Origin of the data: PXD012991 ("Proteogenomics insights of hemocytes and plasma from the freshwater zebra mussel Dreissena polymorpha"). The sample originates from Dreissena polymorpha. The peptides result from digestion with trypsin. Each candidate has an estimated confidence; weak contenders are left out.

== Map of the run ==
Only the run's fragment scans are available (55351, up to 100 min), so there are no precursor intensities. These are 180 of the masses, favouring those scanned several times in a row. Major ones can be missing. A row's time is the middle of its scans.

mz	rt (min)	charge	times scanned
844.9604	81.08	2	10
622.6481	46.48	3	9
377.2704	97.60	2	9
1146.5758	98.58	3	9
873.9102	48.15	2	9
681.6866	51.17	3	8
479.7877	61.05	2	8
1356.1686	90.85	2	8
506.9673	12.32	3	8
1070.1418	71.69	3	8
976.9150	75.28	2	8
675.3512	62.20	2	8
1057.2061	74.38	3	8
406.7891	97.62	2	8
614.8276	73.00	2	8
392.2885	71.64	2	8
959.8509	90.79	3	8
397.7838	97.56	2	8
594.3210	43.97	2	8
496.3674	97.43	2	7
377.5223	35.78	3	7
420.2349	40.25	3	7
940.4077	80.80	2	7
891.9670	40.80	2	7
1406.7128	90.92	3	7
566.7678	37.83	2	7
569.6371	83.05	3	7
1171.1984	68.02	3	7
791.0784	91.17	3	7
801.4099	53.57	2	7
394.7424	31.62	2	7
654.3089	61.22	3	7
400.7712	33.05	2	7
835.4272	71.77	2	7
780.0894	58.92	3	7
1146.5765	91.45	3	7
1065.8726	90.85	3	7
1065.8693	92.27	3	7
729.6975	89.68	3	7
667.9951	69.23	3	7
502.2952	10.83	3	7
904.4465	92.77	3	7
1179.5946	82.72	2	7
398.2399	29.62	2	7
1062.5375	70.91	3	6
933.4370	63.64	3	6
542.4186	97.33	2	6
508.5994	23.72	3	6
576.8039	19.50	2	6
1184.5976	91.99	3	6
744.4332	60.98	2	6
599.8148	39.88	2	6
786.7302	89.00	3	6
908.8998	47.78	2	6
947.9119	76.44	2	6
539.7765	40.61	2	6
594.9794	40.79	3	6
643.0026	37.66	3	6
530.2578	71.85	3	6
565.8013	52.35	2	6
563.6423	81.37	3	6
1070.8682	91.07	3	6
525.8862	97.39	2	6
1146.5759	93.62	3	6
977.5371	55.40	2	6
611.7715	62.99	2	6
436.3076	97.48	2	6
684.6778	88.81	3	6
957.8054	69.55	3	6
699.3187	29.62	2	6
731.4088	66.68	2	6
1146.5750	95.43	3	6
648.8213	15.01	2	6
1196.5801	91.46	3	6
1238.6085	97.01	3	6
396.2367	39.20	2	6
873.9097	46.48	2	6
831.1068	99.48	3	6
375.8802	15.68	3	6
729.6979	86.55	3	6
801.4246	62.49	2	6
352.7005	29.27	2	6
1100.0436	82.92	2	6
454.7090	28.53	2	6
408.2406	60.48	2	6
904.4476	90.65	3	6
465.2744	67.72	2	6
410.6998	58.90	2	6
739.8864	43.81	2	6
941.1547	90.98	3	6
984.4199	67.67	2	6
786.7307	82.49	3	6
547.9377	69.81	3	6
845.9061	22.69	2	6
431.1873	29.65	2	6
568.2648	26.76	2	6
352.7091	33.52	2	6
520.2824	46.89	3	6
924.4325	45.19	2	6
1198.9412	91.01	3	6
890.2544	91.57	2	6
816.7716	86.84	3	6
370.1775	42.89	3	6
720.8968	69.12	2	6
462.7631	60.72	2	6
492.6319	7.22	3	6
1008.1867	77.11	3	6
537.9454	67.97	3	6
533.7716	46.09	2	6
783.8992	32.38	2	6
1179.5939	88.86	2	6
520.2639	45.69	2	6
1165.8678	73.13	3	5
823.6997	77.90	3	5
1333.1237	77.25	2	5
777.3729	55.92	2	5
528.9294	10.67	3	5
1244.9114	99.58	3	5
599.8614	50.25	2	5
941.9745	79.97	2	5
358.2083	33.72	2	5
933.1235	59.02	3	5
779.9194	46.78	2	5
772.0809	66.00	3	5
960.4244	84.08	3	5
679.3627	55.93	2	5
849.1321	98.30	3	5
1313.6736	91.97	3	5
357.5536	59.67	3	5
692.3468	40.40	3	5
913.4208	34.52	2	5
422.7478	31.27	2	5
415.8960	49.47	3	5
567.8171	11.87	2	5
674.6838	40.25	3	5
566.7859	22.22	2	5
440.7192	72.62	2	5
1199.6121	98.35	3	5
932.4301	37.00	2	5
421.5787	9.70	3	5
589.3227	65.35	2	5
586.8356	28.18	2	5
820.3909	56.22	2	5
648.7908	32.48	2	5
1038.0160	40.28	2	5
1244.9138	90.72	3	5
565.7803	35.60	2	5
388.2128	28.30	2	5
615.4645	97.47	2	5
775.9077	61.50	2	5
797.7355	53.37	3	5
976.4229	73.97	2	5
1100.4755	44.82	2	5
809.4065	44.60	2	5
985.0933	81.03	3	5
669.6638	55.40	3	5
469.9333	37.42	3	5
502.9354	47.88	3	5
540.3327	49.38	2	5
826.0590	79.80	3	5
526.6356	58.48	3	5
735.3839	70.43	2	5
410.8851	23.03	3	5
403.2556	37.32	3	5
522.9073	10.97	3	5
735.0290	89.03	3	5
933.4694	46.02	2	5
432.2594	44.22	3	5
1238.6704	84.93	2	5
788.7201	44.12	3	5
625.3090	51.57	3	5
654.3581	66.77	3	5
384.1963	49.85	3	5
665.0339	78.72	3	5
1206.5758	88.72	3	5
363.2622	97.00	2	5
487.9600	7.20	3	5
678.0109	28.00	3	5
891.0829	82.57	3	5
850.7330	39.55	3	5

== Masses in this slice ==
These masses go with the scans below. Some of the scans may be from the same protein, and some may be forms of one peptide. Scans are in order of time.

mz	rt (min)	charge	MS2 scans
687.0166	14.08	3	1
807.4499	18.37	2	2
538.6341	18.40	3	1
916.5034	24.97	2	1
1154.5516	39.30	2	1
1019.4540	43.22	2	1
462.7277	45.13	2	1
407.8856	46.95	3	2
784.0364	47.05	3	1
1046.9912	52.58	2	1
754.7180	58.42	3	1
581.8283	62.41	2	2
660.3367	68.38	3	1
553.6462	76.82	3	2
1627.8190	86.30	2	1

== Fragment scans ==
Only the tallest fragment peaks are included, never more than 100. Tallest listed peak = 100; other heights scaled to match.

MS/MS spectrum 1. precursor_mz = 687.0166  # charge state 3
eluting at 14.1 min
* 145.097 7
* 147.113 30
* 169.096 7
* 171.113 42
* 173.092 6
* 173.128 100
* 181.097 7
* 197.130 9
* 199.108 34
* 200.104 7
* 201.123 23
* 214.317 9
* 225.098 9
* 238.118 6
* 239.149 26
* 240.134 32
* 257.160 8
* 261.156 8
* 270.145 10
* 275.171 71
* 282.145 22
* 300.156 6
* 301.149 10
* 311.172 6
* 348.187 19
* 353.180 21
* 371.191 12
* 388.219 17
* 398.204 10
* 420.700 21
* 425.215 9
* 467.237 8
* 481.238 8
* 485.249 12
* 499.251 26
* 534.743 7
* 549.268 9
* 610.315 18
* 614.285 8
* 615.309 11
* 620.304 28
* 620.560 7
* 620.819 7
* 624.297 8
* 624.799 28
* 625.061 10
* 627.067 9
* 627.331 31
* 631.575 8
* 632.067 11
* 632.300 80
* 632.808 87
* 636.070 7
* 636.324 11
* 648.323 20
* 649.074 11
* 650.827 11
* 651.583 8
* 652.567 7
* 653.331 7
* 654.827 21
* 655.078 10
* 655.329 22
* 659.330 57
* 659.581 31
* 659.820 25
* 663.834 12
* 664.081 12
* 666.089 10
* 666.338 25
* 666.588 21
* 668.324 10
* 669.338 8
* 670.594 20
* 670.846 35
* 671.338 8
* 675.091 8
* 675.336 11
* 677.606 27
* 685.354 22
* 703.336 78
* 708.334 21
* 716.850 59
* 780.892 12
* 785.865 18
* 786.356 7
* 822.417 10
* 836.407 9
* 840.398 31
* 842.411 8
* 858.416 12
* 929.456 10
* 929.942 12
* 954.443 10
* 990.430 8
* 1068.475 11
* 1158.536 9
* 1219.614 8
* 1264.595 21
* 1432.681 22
Assignment: TPTAQKPAPVNNHAGGAGDGAK [0.99]
Source protein: Microtubule-associated protein RP/EB family member 1 (DPMN_155014, A0A9D4J7I1)
Explained peaks: 145.097 [int TA-CO] | 147.113 [y1] | 169.096 [int PA] | 171.113 [a2] | 173.092 [int TA] | 181.097 [b2-H2O] | 197.130 [int PV] | 199.108 [b2] | 200.104 [int AQ] | 201.123 [y2-NH3] | 257.160 [y3-H2O] | 270.145 [int PTA] | 275.171 [y3] | 282.145 [b3-H2O] | 300.156 [b3] | 301.149 [int TAQ] | 311.172 [int PVN] | 353.180 [b4-H2O] | 371.191 [b4] | 398.204 [int PTAQ] | 420.700 [y10^2] | 425.215 [int PVNN] | 481.238 [b5-H2O] | 499.251 [b5] | 534.743 [y12^2] | 610.315 [b12^2] | 614.285 [y8-H2O] | 624.297 [y14-NH3^2] | 632.300 [y8] | 632.808 [y14^2] | 653.331 [y21^3] | 659.330 [y15-H2O^2] | 659.820 [y15-NH3^2] | 668.324 [y15^2] | 703.336 [y9] | 708.334 [y16-NH3^2] | 716.850 [y16^2] | 780.892 [y17^2] | 836.407 [y18-NH3^2] | 840.398 [y10] | 954.443 [y11] | 1068.475 [y12] | 1264.595 [y14] | 1432.681 [y16]

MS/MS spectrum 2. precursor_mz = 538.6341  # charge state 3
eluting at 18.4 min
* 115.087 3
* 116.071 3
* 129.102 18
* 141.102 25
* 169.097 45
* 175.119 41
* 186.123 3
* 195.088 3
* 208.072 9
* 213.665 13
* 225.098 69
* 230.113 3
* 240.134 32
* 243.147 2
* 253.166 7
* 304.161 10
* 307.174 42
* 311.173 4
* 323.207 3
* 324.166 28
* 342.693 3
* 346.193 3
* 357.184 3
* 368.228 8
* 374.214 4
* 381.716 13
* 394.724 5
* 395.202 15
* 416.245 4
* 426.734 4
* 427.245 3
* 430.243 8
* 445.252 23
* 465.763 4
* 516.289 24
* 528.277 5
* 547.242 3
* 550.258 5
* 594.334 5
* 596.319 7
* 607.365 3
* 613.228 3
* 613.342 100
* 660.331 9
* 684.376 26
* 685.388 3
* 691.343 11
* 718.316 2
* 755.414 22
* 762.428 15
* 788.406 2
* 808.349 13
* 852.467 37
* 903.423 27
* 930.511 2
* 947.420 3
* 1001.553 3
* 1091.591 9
Assignment: SHVAKPAAPAAPAAAQR [0.99]
Source protein: Microtubule-associated protein RP/EB family member 1 (DPMN_155014, A0A9D4J7I1)
Explained peaks: 141.102 [int PA-CO] | 169.097 [int PA] | 175.119 [y1] | 225.098 [b2] | 240.134 [int PAA] | 307.174 [y6^2] | 311.173 [int AAPA] | 324.166 [b3] | 342.693 [y7^2] | 346.193 [b7^2] | 357.184 [y3-NH3] | 368.228 [int AKPA] | 374.214 [y3] | 381.716 [b8^2] | 395.202 [b4] | 426.734 [y9^2] | 430.243 [b9^2] | 445.252 [y4] | 465.763 [b10^2] | 516.289 [y5] | 596.319 [y6-NH3] | 613.342 [y6] | 684.376 [y7] | 755.414 [y8] | 762.428 [b8] | 852.467 [y9] | 930.511 [b10] | 1001.553 [b11] | 1091.591 [y12]

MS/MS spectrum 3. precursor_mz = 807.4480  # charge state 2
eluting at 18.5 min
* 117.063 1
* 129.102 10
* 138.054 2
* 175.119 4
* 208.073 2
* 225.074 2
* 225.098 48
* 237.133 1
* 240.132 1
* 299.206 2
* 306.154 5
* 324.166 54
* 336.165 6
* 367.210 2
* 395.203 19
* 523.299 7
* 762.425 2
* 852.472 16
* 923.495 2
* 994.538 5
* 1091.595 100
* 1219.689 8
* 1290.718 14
The same neutral mass as scan 2, at another charge and at about the same time. Shared peaks include that scan's b2, b3, b4, b8, y1, y9 and y12.
Assignment: SHVAKPAAPAAPAAAQR [0.99]
Source protein: Microtubule-associated protein RP/EB family member 1 (DPMN_155014, A0A9D4J7I1)
Explained peaks: 175.119 [y1] | 225.098 [b2] | 237.133 [int HV] | 240.132 [int PAA] | 299.206 [int VAK] | 306.154 [b3-H2O] | 324.166 [b3] | 367.210 [a4] | 395.203 [b4] | 523.299 [b5] | 762.425 [b8] | 852.472 [y9] | 994.538 [y11] | 1091.595 [y12] | 1219.689 [y13] | 1290.718 [y14]

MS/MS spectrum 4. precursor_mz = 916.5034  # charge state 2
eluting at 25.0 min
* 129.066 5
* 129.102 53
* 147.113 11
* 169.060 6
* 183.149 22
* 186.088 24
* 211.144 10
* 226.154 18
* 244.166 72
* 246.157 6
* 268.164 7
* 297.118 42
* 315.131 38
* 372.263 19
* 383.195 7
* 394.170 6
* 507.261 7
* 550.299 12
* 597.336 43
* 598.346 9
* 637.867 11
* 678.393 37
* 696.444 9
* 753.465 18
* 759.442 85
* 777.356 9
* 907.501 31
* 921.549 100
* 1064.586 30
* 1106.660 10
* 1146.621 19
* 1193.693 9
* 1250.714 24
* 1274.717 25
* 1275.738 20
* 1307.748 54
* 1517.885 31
Assignment: EGQPLGGSGKPAGPGGLKPK [0.99]
Source protein: Microtubule-associated protein RP/EB family member 1 (DPMN_155014, A0A9D4J7I1)
Explained peaks: 129.066 [int AG] | 129.102 [y1-H2O] | 147.113 [y1] | 169.060 [b2-H2O] | 183.149 [int PL-CO] | 186.088 [int GQ] | 211.144 [int PL] | 226.154 [y2-H2O] | 244.166 [y2] | 268.164 [int PLG] | 297.118 [b3-H2O] | 315.131 [b3] | 372.263 [y3] | 394.170 [b4-H2O] | 507.261 [b5-H2O] | 696.444 [y7] | 753.465 [y8] | 759.442 [y17^2] | 907.501 [p-H2O^2] | 921.549 [y10] | 1106.660 [y12] | 1193.693 [y13] | 1250.714 [y14] | 1307.748 [y15] | 1517.885 [y17]

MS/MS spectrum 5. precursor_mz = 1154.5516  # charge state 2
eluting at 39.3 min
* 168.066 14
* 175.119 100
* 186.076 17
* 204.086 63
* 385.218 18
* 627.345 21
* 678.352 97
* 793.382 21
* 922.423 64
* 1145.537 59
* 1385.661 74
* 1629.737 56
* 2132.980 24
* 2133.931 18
Assignment: LRDIEIIC(cam)QEDEDSSSNKR at M+1 [0.90]
Source protein: Microtubule-associated protein RP/EB family member 1 (DPMN_155014, A0A9D4J7I1)
Explained peaks: 175.119 [y1] | 385.218 [b3] | 627.345 [b5] | 678.352 [y6] | 793.382 [y7] | 922.423 [y8] | 1145.537 [p-NH3^2] | 1385.661 [b11] | 1629.737 [b13] | 2132.980 [b18]

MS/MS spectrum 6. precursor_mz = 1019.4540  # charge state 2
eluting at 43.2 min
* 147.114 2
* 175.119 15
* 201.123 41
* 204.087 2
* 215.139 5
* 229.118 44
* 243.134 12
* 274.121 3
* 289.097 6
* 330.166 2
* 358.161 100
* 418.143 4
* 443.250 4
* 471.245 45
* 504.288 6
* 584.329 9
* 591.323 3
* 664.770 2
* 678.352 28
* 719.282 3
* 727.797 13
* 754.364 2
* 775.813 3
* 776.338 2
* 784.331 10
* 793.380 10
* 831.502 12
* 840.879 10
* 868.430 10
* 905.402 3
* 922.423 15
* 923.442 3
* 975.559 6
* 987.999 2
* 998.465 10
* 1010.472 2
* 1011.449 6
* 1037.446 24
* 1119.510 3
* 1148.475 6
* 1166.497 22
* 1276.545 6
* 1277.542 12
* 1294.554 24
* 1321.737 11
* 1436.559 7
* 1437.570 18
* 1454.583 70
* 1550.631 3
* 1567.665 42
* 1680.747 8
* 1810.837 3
Assignment: DIEIIC(cam)QEDEDSSSNKR [0.99]
Source protein: Microtubule-associated protein RP/EB family member 1 (DPMN_155014, A0A9D4J7I1)
Explained peaks: 175.119 [y1] | 201.123 [a2] | 215.139 [int IE-CO] | 229.118 [b2] | 243.134 [int IE] | 274.121 [int IC(cam)] | 289.097 [int C(cam)Q] | 330.166 [a3] | 358.161 [b3] | 443.250 [a4] | 471.245 [b4] | 504.288 [y4] | 584.329 [b5] | 591.323 [y5] | 678.352 [y6] | 719.282 [y12-NH3^2] | 727.797 [y12^2] | 784.331 [y13^2] | 793.380 [y7] | 840.879 [y14^2] | 905.402 [y15^2] | 922.423 [y8] | 1037.446 [y9] | 1148.475 [y10-H2O] | 1166.497 [y10] | 1276.545 [y11-H2O] | 1294.554 [y11] | 1436.559 [y12-H2O] | 1454.583 [y12] | 1550.631 [y13-NH3] | 1567.665 [y13] | 1680.747 [y14]

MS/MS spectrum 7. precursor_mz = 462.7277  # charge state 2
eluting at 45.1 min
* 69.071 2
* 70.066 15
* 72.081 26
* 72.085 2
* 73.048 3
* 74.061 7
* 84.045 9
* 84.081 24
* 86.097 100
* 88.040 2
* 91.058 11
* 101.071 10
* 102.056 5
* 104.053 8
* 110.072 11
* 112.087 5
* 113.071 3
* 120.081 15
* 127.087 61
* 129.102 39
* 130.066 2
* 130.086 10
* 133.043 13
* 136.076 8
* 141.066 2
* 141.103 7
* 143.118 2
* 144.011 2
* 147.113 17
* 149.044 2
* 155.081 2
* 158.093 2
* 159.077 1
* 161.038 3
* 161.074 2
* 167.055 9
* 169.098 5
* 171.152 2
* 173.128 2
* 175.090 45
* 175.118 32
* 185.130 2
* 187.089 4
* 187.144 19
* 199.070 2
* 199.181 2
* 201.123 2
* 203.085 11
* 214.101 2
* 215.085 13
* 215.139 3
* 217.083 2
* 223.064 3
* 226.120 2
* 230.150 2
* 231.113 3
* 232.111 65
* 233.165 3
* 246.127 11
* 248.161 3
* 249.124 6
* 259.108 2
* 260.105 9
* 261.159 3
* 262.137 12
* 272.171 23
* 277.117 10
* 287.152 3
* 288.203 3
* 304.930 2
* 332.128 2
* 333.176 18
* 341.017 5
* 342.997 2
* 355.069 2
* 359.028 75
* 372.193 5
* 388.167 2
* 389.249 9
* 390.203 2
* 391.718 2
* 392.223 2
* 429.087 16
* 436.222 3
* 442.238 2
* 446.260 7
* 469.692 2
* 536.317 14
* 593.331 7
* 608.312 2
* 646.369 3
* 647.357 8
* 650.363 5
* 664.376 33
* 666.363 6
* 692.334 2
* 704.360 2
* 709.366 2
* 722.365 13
Assignment: AMEFIADK [0.99]
Source protein: Thioredoxin domain-containing protein (DPMN_088723, A0A9D4QXI4)
Explained peaks: 84.045 [imm E-H2O] | 84.081 [imm K-NH3] | 86.097 [imm L/I] | 88.040 [imm D] | 102.056 [imm E] | 104.053 [imm M] | 120.081 [imm F] | 129.102 [y1-H2O] | 130.086 [y1-NH3] | 147.113 [y1] | 175.090 [a2] | 203.085 [b2] | 262.137 [y2] | 332.128 [b3] | 333.176 [y3] | 372.193 [int EFI-H2O] | 390.203 [int EFI] | 446.260 [y4] | 593.331 [y5] | 704.360 [y6-H2O] | 722.365 [y6]

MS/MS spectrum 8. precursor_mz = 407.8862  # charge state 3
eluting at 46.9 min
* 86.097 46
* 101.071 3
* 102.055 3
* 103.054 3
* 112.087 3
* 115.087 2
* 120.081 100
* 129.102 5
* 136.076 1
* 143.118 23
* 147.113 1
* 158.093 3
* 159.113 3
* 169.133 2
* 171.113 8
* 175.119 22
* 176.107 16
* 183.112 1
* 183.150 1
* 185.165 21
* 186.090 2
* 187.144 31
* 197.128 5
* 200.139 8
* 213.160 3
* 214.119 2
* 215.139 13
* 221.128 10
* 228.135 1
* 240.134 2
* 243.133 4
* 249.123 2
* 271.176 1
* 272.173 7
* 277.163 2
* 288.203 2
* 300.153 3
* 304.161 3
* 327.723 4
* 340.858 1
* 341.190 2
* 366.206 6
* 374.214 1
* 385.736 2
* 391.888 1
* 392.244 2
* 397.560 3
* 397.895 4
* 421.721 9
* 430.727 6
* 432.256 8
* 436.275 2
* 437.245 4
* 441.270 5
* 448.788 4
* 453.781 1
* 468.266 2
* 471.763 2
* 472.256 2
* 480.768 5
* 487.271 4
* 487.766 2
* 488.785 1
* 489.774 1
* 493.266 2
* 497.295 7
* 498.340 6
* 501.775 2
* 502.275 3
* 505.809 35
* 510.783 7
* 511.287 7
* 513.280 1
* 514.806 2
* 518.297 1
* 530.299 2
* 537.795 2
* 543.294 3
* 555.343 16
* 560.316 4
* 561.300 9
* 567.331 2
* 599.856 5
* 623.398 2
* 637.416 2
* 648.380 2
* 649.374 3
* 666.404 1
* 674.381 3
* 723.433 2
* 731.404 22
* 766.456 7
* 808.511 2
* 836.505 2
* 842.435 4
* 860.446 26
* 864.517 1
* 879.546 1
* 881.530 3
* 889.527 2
Assignment: FTIEGLEKER [0.99]
Source protein: Microtubule-associated protein RP/EB family member 1 (DPMN_155014, A0A9D4J7I1)
Explained peaks: 86.097 [imm L/I] | 102.055 [imm E] | 112.087 [imm R-NH3] | 120.081 [imm F] | 143.118 [int GL-CO] | 158.093 [y1-NH3] | 171.113 [int GL] | 175.119 [y1] | 187.144 [int TI-CO] | 197.128 [int TI-H2O] | 215.139 [int TI] | 221.128 [a2] | 243.133 [int IE] | 249.123 [b2] | 300.153 [int IEG] | 304.161 [y2] | 366.206 [y6^2] | 421.721 [y7-H2O^2] | 430.727 [y7^2] | 432.256 [y3] | 487.271 [y8^2] | 537.795 [y9^2] | 543.294 [y4-H2O] | 561.300 [y4] | 674.381 [y5] | 731.404 [y6] | 842.435 [y7-H2O] | 860.446 [y7]

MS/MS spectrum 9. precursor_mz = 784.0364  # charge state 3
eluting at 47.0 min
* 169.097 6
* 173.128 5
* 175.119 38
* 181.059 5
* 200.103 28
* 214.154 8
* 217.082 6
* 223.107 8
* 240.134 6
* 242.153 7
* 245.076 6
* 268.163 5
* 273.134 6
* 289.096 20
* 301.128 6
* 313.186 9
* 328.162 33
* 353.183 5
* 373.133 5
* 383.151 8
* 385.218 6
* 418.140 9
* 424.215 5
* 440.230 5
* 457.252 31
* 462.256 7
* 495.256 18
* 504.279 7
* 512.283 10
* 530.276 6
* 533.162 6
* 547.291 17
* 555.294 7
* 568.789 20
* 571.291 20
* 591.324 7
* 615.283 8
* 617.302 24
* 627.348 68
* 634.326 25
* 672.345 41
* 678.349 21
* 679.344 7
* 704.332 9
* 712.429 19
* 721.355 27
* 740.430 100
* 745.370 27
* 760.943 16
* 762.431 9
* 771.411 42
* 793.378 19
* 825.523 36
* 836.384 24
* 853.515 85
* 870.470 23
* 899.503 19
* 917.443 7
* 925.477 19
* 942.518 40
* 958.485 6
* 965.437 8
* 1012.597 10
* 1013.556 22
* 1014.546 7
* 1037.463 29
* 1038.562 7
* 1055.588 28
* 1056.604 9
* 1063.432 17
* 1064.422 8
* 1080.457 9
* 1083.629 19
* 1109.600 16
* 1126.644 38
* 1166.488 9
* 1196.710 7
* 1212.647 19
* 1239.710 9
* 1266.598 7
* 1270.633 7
Assignment: LRDIEIIC(cam)QEDEDSSSNK(carb)R [0.90]
Source protein: Microtubule-associated protein RP/EB family member 1 (DPMN_155014, A0A9D4J7I1)
Explained peaks: 175.119 [y1] | 373.133 [int QED] | 385.218 [b3] | 418.140 [int C(cam)QE] | 530.276 [y4-NH3] | 533.162 [int C(cam)QED] | 547.291 [y4] | 617.302 [y5-NH3] | 627.348 [b5] | 634.326 [y5] | 704.332 [y6-NH3] | 721.355 [y6] | 740.430 [b6] | 825.523 [a7] | 836.384 [y7] | 853.515 [b7] | 965.437 [y8] | 1013.556 [b8] | 1063.432 [y9-NH3] | 1080.457 [y9] | 1270.633 [b10]

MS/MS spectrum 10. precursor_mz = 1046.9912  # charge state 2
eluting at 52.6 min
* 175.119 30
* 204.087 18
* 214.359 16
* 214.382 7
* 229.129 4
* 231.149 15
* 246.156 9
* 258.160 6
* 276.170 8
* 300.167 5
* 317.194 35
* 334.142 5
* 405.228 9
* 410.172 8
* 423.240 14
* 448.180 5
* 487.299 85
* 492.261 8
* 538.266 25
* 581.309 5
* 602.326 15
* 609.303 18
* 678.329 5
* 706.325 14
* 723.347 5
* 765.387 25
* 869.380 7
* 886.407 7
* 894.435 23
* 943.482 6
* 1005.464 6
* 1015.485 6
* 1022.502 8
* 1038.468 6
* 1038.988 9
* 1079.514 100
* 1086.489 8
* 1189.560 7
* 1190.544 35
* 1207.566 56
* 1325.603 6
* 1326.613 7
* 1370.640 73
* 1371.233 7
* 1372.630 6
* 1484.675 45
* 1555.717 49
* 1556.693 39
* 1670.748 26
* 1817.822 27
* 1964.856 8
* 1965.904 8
Assignment: KFFDANYQGQEYDAVAAR [0.99]
Source protein: Microtubule-associated protein RP/EB family member 1 (DPMN_155014, A0A9D4J7I1)
Explained peaks: 175.119 [y1] | 229.129 [y2-NH3] | 246.156 [y2] | 258.160 [b2-H2O] | 276.170 [b2] | 300.167 [y3-NH3] | 317.194 [y3] | 334.142 [int FDA] | 405.228 [b3-H2O] | 410.172 [int FFD] | 423.240 [b3] | 448.180 [int FDAN] | 487.299 [y5] | 538.266 [b4] | 581.309 [a5] | 602.326 [y6] | 609.303 [b5] | 706.325 [b6-NH3] | 723.347 [b6] | 765.387 [y7] | 869.380 [b7-NH3] | 886.407 [b7] | 894.435 [y8] | 1005.464 [y9-NH3] | 1022.502 [y9] | 1038.468 [p-NH3^2] | 1079.514 [y10] | 1189.560 [y11-H2O] | 1190.544 [y11-NH3] | 1207.566 [y11] | 1370.640 [y12] | 1484.675 [y13] | 1555.717 [y14] | 1670.748 [y15] | 1817.822 [y16] | 1964.856 [y17]

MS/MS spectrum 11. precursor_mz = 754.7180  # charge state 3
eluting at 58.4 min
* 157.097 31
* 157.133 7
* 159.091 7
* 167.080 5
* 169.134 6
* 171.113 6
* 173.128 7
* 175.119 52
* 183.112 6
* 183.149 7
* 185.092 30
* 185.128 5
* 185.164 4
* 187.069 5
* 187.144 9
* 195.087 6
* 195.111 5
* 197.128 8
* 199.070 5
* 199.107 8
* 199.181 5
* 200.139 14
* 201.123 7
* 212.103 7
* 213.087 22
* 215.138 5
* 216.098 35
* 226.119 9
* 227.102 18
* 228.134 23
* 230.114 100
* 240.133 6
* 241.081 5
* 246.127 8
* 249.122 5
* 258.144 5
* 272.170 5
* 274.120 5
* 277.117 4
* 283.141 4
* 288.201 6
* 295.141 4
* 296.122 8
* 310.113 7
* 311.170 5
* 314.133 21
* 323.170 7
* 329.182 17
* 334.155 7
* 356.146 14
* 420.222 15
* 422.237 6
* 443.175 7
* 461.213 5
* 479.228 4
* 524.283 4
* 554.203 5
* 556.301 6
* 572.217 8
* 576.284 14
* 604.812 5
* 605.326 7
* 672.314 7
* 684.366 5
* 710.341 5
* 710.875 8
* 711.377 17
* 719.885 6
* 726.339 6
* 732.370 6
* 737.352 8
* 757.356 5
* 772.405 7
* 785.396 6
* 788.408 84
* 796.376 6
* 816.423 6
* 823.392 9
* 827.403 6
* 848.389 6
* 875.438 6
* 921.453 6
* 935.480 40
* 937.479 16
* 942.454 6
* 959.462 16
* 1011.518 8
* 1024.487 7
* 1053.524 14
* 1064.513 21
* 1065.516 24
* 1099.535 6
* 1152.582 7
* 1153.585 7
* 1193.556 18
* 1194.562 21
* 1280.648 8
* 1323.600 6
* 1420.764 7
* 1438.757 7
Assignment: AKEFGLIDHVVGTAPPPQSSPN at M+1 [0.80]
Source protein: ATP-dependent Clp protease proteolytic subunit (DPMN_105395, A0A9D4HBJ1), if the peptide is right
Explained peaks: 183.112 [b2-NH3] | 200.139 [b2] | 212.103 [y2-H2O] | 213.087 [y2-NH3] | 230.114 [y2] | 240.133 [int VGT-H2O] | 258.144 [int VGT] | 311.170 [b3-H2O] | 323.170 [int PPQ] | 329.182 [b3] | 420.222 [int PPPQ] | 605.326 [b11^2] | 684.366 [b13^2] | 710.875 [b14-H2O^2] | 711.377 [b14-NH3^2] | 719.885 [b14^2] | 726.339 [y7] | 823.392 [y8] | 1011.518 [b9] | 1420.764 [b14-H2O] | 1438.757 [b14]

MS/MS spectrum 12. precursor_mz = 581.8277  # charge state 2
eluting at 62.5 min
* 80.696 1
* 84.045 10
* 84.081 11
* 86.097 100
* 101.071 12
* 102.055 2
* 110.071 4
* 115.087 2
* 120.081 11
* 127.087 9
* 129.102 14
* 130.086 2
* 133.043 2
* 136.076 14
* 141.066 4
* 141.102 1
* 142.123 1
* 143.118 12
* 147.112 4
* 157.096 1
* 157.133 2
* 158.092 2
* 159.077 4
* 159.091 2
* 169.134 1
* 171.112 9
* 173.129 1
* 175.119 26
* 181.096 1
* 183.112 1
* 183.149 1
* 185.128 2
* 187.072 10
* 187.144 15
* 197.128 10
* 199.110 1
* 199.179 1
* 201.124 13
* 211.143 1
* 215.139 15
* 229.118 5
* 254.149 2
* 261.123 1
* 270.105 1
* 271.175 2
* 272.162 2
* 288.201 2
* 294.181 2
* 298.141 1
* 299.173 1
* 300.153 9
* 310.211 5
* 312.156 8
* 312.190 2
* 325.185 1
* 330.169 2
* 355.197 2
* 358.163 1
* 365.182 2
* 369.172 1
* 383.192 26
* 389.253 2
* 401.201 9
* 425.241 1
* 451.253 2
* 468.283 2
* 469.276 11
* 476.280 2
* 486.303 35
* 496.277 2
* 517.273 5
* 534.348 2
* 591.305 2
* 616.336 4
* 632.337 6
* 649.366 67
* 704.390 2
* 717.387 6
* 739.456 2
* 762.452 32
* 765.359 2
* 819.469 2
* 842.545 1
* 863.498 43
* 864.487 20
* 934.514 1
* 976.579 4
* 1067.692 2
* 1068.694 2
Assignment: ADITIYPTLR [0.99]
Source protein: Thioredoxin domain-containing protein (DPMN_088723, A0A9D4QXI4)
Explained peaks: 86.097 [imm L/I] | 136.076 [imm Y] | 158.092 [y1-NH3] | 159.077 [a2] | 171.112 [int PT-CO] | 175.119 [y1] | 181.096 [int PT-H2O] | 187.072 [b2] | 187.144 [int IT-CO] | 197.128 [int IT-H2O] | 199.110 [int PT] | 201.124 [int DI-CO] | 215.139 [int IT] | 229.118 [int DI] | 261.123 [int YP] | 271.175 [y2-NH3] | 272.162 [a3] | 288.201 [y2] | 294.181 [int PTL-H2O] | 300.153 [b3] | 312.190 [int PTL] | 325.185 [y5^2] | 383.192 [b4-H2O] | 389.253 [y3] | 401.201 [b4] | 469.276 [y4-NH3] | 486.303 [y4] | 496.277 [b5-H2O] | 632.337 [y5-NH3] | 649.366 [y5] | 762.452 [y6] | 863.498 [y7] | 976.579 [y8]

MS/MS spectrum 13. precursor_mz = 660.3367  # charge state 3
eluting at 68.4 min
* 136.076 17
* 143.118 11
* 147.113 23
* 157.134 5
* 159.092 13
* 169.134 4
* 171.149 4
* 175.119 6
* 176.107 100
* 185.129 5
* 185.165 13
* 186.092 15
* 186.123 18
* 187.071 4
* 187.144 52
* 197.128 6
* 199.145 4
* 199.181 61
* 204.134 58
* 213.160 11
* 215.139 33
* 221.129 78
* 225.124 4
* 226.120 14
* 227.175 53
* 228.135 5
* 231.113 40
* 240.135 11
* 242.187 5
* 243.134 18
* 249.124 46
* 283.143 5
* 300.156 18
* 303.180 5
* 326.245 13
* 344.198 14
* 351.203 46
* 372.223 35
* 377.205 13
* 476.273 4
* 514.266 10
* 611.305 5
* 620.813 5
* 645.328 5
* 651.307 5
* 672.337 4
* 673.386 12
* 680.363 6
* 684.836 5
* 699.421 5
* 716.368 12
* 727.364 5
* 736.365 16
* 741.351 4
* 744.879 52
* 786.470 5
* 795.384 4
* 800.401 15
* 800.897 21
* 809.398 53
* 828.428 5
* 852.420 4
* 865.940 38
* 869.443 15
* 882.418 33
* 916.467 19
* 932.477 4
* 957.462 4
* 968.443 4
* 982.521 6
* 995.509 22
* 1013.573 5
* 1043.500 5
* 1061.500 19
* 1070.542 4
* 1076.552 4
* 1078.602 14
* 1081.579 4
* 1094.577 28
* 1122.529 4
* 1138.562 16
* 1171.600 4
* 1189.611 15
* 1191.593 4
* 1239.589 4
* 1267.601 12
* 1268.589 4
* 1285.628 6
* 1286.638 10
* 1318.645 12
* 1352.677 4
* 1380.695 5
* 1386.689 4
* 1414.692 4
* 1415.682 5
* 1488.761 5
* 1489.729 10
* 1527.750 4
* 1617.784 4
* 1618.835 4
Against scan 8, the neutral mass is about 757.35 Da heavier. Recurring here: that scan's b2. Shifted by that mass, divided by the ion's charge: scan 8's y2 to 1061.500 (y8 here), y3 to 1189.611 (y9 here), y6 to 1488.761 (y12 here), y6^2 to 744.879 (y12^2 here), y7 to 1617.784 (y13 here).
Assignment: FTIEGLEKERDFYFGK [0.99]
Source protein: Microtubule-associated protein RP/EB family member 1 (DPMN_155014, A0A9D4J7I1)
Explained peaks: 136.076 [imm Y] | 147.113 [y1] | 176.107 [y3^2] | 186.123 [y2-H2O] | 187.071 [int EG] | 187.144 [int TI-CO] | 197.128 [int TI-H2O] | 204.134 [y2] | 215.139 [int TI] | 221.129 [a2] | 225.124 [int IE-H2O] | 231.113 [b2-H2O] | 243.134 [int IE] | 249.124 [b2] | 300.156 [int IEG] | 344.198 [b3-H2O] | 351.203 [y3] | 514.266 [y4] | 651.307 [y10-NH3^2] | 716.368 [y11^2] | 736.365 [y12-NH3^2] | 744.879 [y12^2] | 800.401 [y13-H2O^2] | 800.897 [y13-H2O^2 isotope] | 809.398 [y13^2] | 865.940 [y14^2] | 916.467 [y15^2] | 1043.500 [y8-H2O] | 1061.500 [y8] | 1171.600 [y9-H2O] | 1189.611 [y9] | 1414.692 [y11-NH3] | 1488.761 [y12] | 1617.784 [y13]
Another precursor seems to contribute: KIPTDADQLVIISTLPQK (3+, m/z 660.72): 242.187 [b2] | 372.223 [y3] | 673.386 [y6] | 786.470 [y7] | 982.521 [b9]

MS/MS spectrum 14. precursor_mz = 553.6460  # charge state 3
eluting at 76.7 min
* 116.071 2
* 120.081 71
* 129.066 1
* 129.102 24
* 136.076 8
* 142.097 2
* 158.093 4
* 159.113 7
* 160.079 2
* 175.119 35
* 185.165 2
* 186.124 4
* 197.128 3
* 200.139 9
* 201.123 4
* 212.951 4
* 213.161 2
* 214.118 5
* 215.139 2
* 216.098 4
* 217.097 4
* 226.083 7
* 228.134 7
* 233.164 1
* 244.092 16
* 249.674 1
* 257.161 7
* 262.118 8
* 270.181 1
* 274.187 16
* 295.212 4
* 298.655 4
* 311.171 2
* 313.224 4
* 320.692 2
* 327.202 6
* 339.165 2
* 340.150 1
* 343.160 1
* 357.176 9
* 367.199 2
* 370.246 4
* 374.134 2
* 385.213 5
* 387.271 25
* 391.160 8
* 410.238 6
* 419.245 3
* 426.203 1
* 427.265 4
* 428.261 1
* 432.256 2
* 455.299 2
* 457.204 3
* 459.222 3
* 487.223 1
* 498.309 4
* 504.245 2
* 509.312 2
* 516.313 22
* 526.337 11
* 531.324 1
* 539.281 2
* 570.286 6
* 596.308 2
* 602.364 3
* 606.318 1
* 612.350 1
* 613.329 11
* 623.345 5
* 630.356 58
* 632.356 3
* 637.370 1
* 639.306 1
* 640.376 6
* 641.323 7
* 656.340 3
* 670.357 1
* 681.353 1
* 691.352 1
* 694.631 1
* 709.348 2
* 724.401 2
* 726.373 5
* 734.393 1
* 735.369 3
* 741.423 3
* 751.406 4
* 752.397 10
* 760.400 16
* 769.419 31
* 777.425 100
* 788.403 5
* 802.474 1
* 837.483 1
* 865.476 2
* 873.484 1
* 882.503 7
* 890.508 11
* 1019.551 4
Assignment: not identified

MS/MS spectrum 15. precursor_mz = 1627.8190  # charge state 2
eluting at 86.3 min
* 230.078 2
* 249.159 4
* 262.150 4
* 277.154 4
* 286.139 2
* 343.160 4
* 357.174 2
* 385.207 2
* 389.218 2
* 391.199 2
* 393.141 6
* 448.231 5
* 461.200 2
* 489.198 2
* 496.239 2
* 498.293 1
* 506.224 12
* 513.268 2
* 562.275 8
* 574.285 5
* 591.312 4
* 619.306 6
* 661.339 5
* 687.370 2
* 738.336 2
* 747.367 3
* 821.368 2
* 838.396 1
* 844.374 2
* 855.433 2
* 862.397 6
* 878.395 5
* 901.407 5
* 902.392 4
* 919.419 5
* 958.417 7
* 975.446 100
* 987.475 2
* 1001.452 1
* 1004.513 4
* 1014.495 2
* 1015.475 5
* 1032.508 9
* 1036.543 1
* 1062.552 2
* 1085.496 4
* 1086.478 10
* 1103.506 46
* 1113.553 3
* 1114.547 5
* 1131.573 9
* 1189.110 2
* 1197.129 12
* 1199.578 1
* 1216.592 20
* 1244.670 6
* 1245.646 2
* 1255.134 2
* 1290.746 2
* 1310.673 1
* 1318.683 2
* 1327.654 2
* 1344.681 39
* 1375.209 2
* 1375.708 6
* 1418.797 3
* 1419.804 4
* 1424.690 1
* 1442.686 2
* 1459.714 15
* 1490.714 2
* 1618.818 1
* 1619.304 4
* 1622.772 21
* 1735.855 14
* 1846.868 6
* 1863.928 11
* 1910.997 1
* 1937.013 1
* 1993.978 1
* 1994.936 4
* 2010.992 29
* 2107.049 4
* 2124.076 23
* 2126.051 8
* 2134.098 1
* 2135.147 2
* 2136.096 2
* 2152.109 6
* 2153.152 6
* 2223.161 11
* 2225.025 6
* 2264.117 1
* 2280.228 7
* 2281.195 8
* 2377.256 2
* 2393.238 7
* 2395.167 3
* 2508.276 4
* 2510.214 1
Assignment: LYNDLQDGLVIFQLYDKIQPGC(cam)VNWSR [0.99]
Source protein: Calponin-homology (CH) domain-containing protein (DPMN_006175, A0A9D4RUM4)
Explained peaks: 230.078 [int ND] | 249.159 [a2] | 262.150 [y2] | 277.154 [b2] | 286.139 [int DGL] | 343.160 [int NDL] | 357.174 [int DLQ] | 385.207 [int DGLV] | 389.218 [int IFQ] | 391.199 [b3] | 393.141 [int YND] | 448.231 [y3] | 489.198 [b4-NH3] | 506.224 [b4] | 562.275 [y4] | 591.312 [a5] | 619.306 [b5] | 661.339 [y5] | 747.367 [b6] | 821.368 [y6] | 844.374 [b7-H2O] | 862.397 [b7] | 878.395 [y7] | 901.407 [b8-H2O] | 902.392 [b8-NH3] | 919.419 [b8] | 958.417 [y8-NH3] | 975.446 [y8] | 1004.513 [a9] | 1014.495 [b9-H2O] | 1015.475 [b9-NH3] | 1032.508 [b9] | 1062.552 [y17^2] | 1085.496 [y9-H2O] | 1086.478 [y9-NH3] | 1103.506 [y9] | 1113.553 [b10-H2O] | 1114.547 [b10-NH3] | 1131.573 [b10] | 1189.110 [b20^2] | 1197.129 [y20^2] | 1199.578 [y10-NH3] | 1216.592 [y10] | 1244.670 [b11] | 1245.646 [y21-H2O^2] | 1318.683 [y22^2] | 1327.654 [y11-NH3] | 1344.681 [y11] | 1375.209 [y23^2] | 1442.686 [y12-NH3] | 1459.714 [y12] | 1618.818 [p-H2O^2] | 1619.304 [p-NH3^2] | 1622.772 [y13] | 1735.855 [y14] | 1846.868 [y15-NH3] | 1863.928 [y15] | 1993.978 [y16-NH3] | 2010.992 [y16] | 2107.049 [y17-NH3] | 2124.076 [y17] | 2134.098 [b18-H2O] | 2135.147 [b18-NH3] | 2152.109 [b18] | 2223.161 [y18] | 2280.228 [b19] | 2377.256 [b20] | 2393.238 [y20] | 2508.276 [y21]

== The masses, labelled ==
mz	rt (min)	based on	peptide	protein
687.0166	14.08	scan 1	TPTAQKPAPVNNHAGGAGDGAK	Microtubule-associated protein RP/EB family member 1 (A0A9D4J7I1)
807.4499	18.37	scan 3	SHVAKPAAPAAPAAAQR	Microtubule-associated protein RP/EB family member 1 (A0A9D4J7I1)
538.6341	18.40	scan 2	SHVAKPAAPAAPAAAQR	Microtubule-associated protein RP/EB family member 1 (A0A9D4J7I1)
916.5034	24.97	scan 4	EGQPLGGSGKPAGPGGLKPK	Microtubule-associated protein RP/EB family member 1 (A0A9D4J7I1)
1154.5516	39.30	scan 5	LRDIEIIC(cam)QEDEDSSSNKR at M+1	Microtubule-associated protein RP/EB family member 1 (A0A9D4J7I1)
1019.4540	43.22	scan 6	DIEIIC(cam)QEDEDSSSNKR	Microtubule-associated protein RP/EB family member 1 (A0A9D4J7I1)
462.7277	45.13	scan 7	AMEFIADK	Thioredoxin domain-containing protein (A0A9D4QXI4)
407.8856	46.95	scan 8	FTIEGLEKER	Microtubule-associated protein RP/EB family member 1 (A0A9D4J7I1)
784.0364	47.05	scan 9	LRDIEIIC(cam)QEDEDSSSNK(carb)R	Microtubule-associated protein RP/EB family member 1 (A0A9D4J7I1)
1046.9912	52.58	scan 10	KFFDANYQGQEYDAVAAR	Microtubule-associated protein RP/EB family member 1 (A0A9D4J7I1)
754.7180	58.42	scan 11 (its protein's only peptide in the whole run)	AKEFGLIDHVVGTAPPPQSSPN at M+1 (uncertain)	ATP-dependent Clp protease proteolytic subunit (A0A9D4HBJ1), if the peptide is right (rests on one peptide)
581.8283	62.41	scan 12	ADITIYPTLR	Thioredoxin domain-containing protein (A0A9D4QXI4)
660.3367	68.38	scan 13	FTIEGLEKERDFYFGK	Microtubule-associated protein RP/EB family member 1 (A0A9D4J7I1)
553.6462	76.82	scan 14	unknown	-
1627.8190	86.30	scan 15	LYNDLQDGLVIFQLYDKIQPGC(cam)VNWSR	Calponin-homology (CH) domain-containing protein (A0A9D4RUM4)

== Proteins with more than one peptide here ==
- Scans 1, 2, 3, 4, 5, 6, 8, 9, 10 and 13: 8 peptides of Microtubule-associated protein RP/EB family member 1 (DPMN_155014, A0A9D4J7I1). These scans cover residues 113-167, 187-208 and 221-255 of its 282 residues.
- Scans 7 and 12: 2 peptides of Thioredoxin domain-containing protein (DPMN_088723, A0A9D4QXI4). These scans cover residues 98-107 and 148-155 of its 312 residues.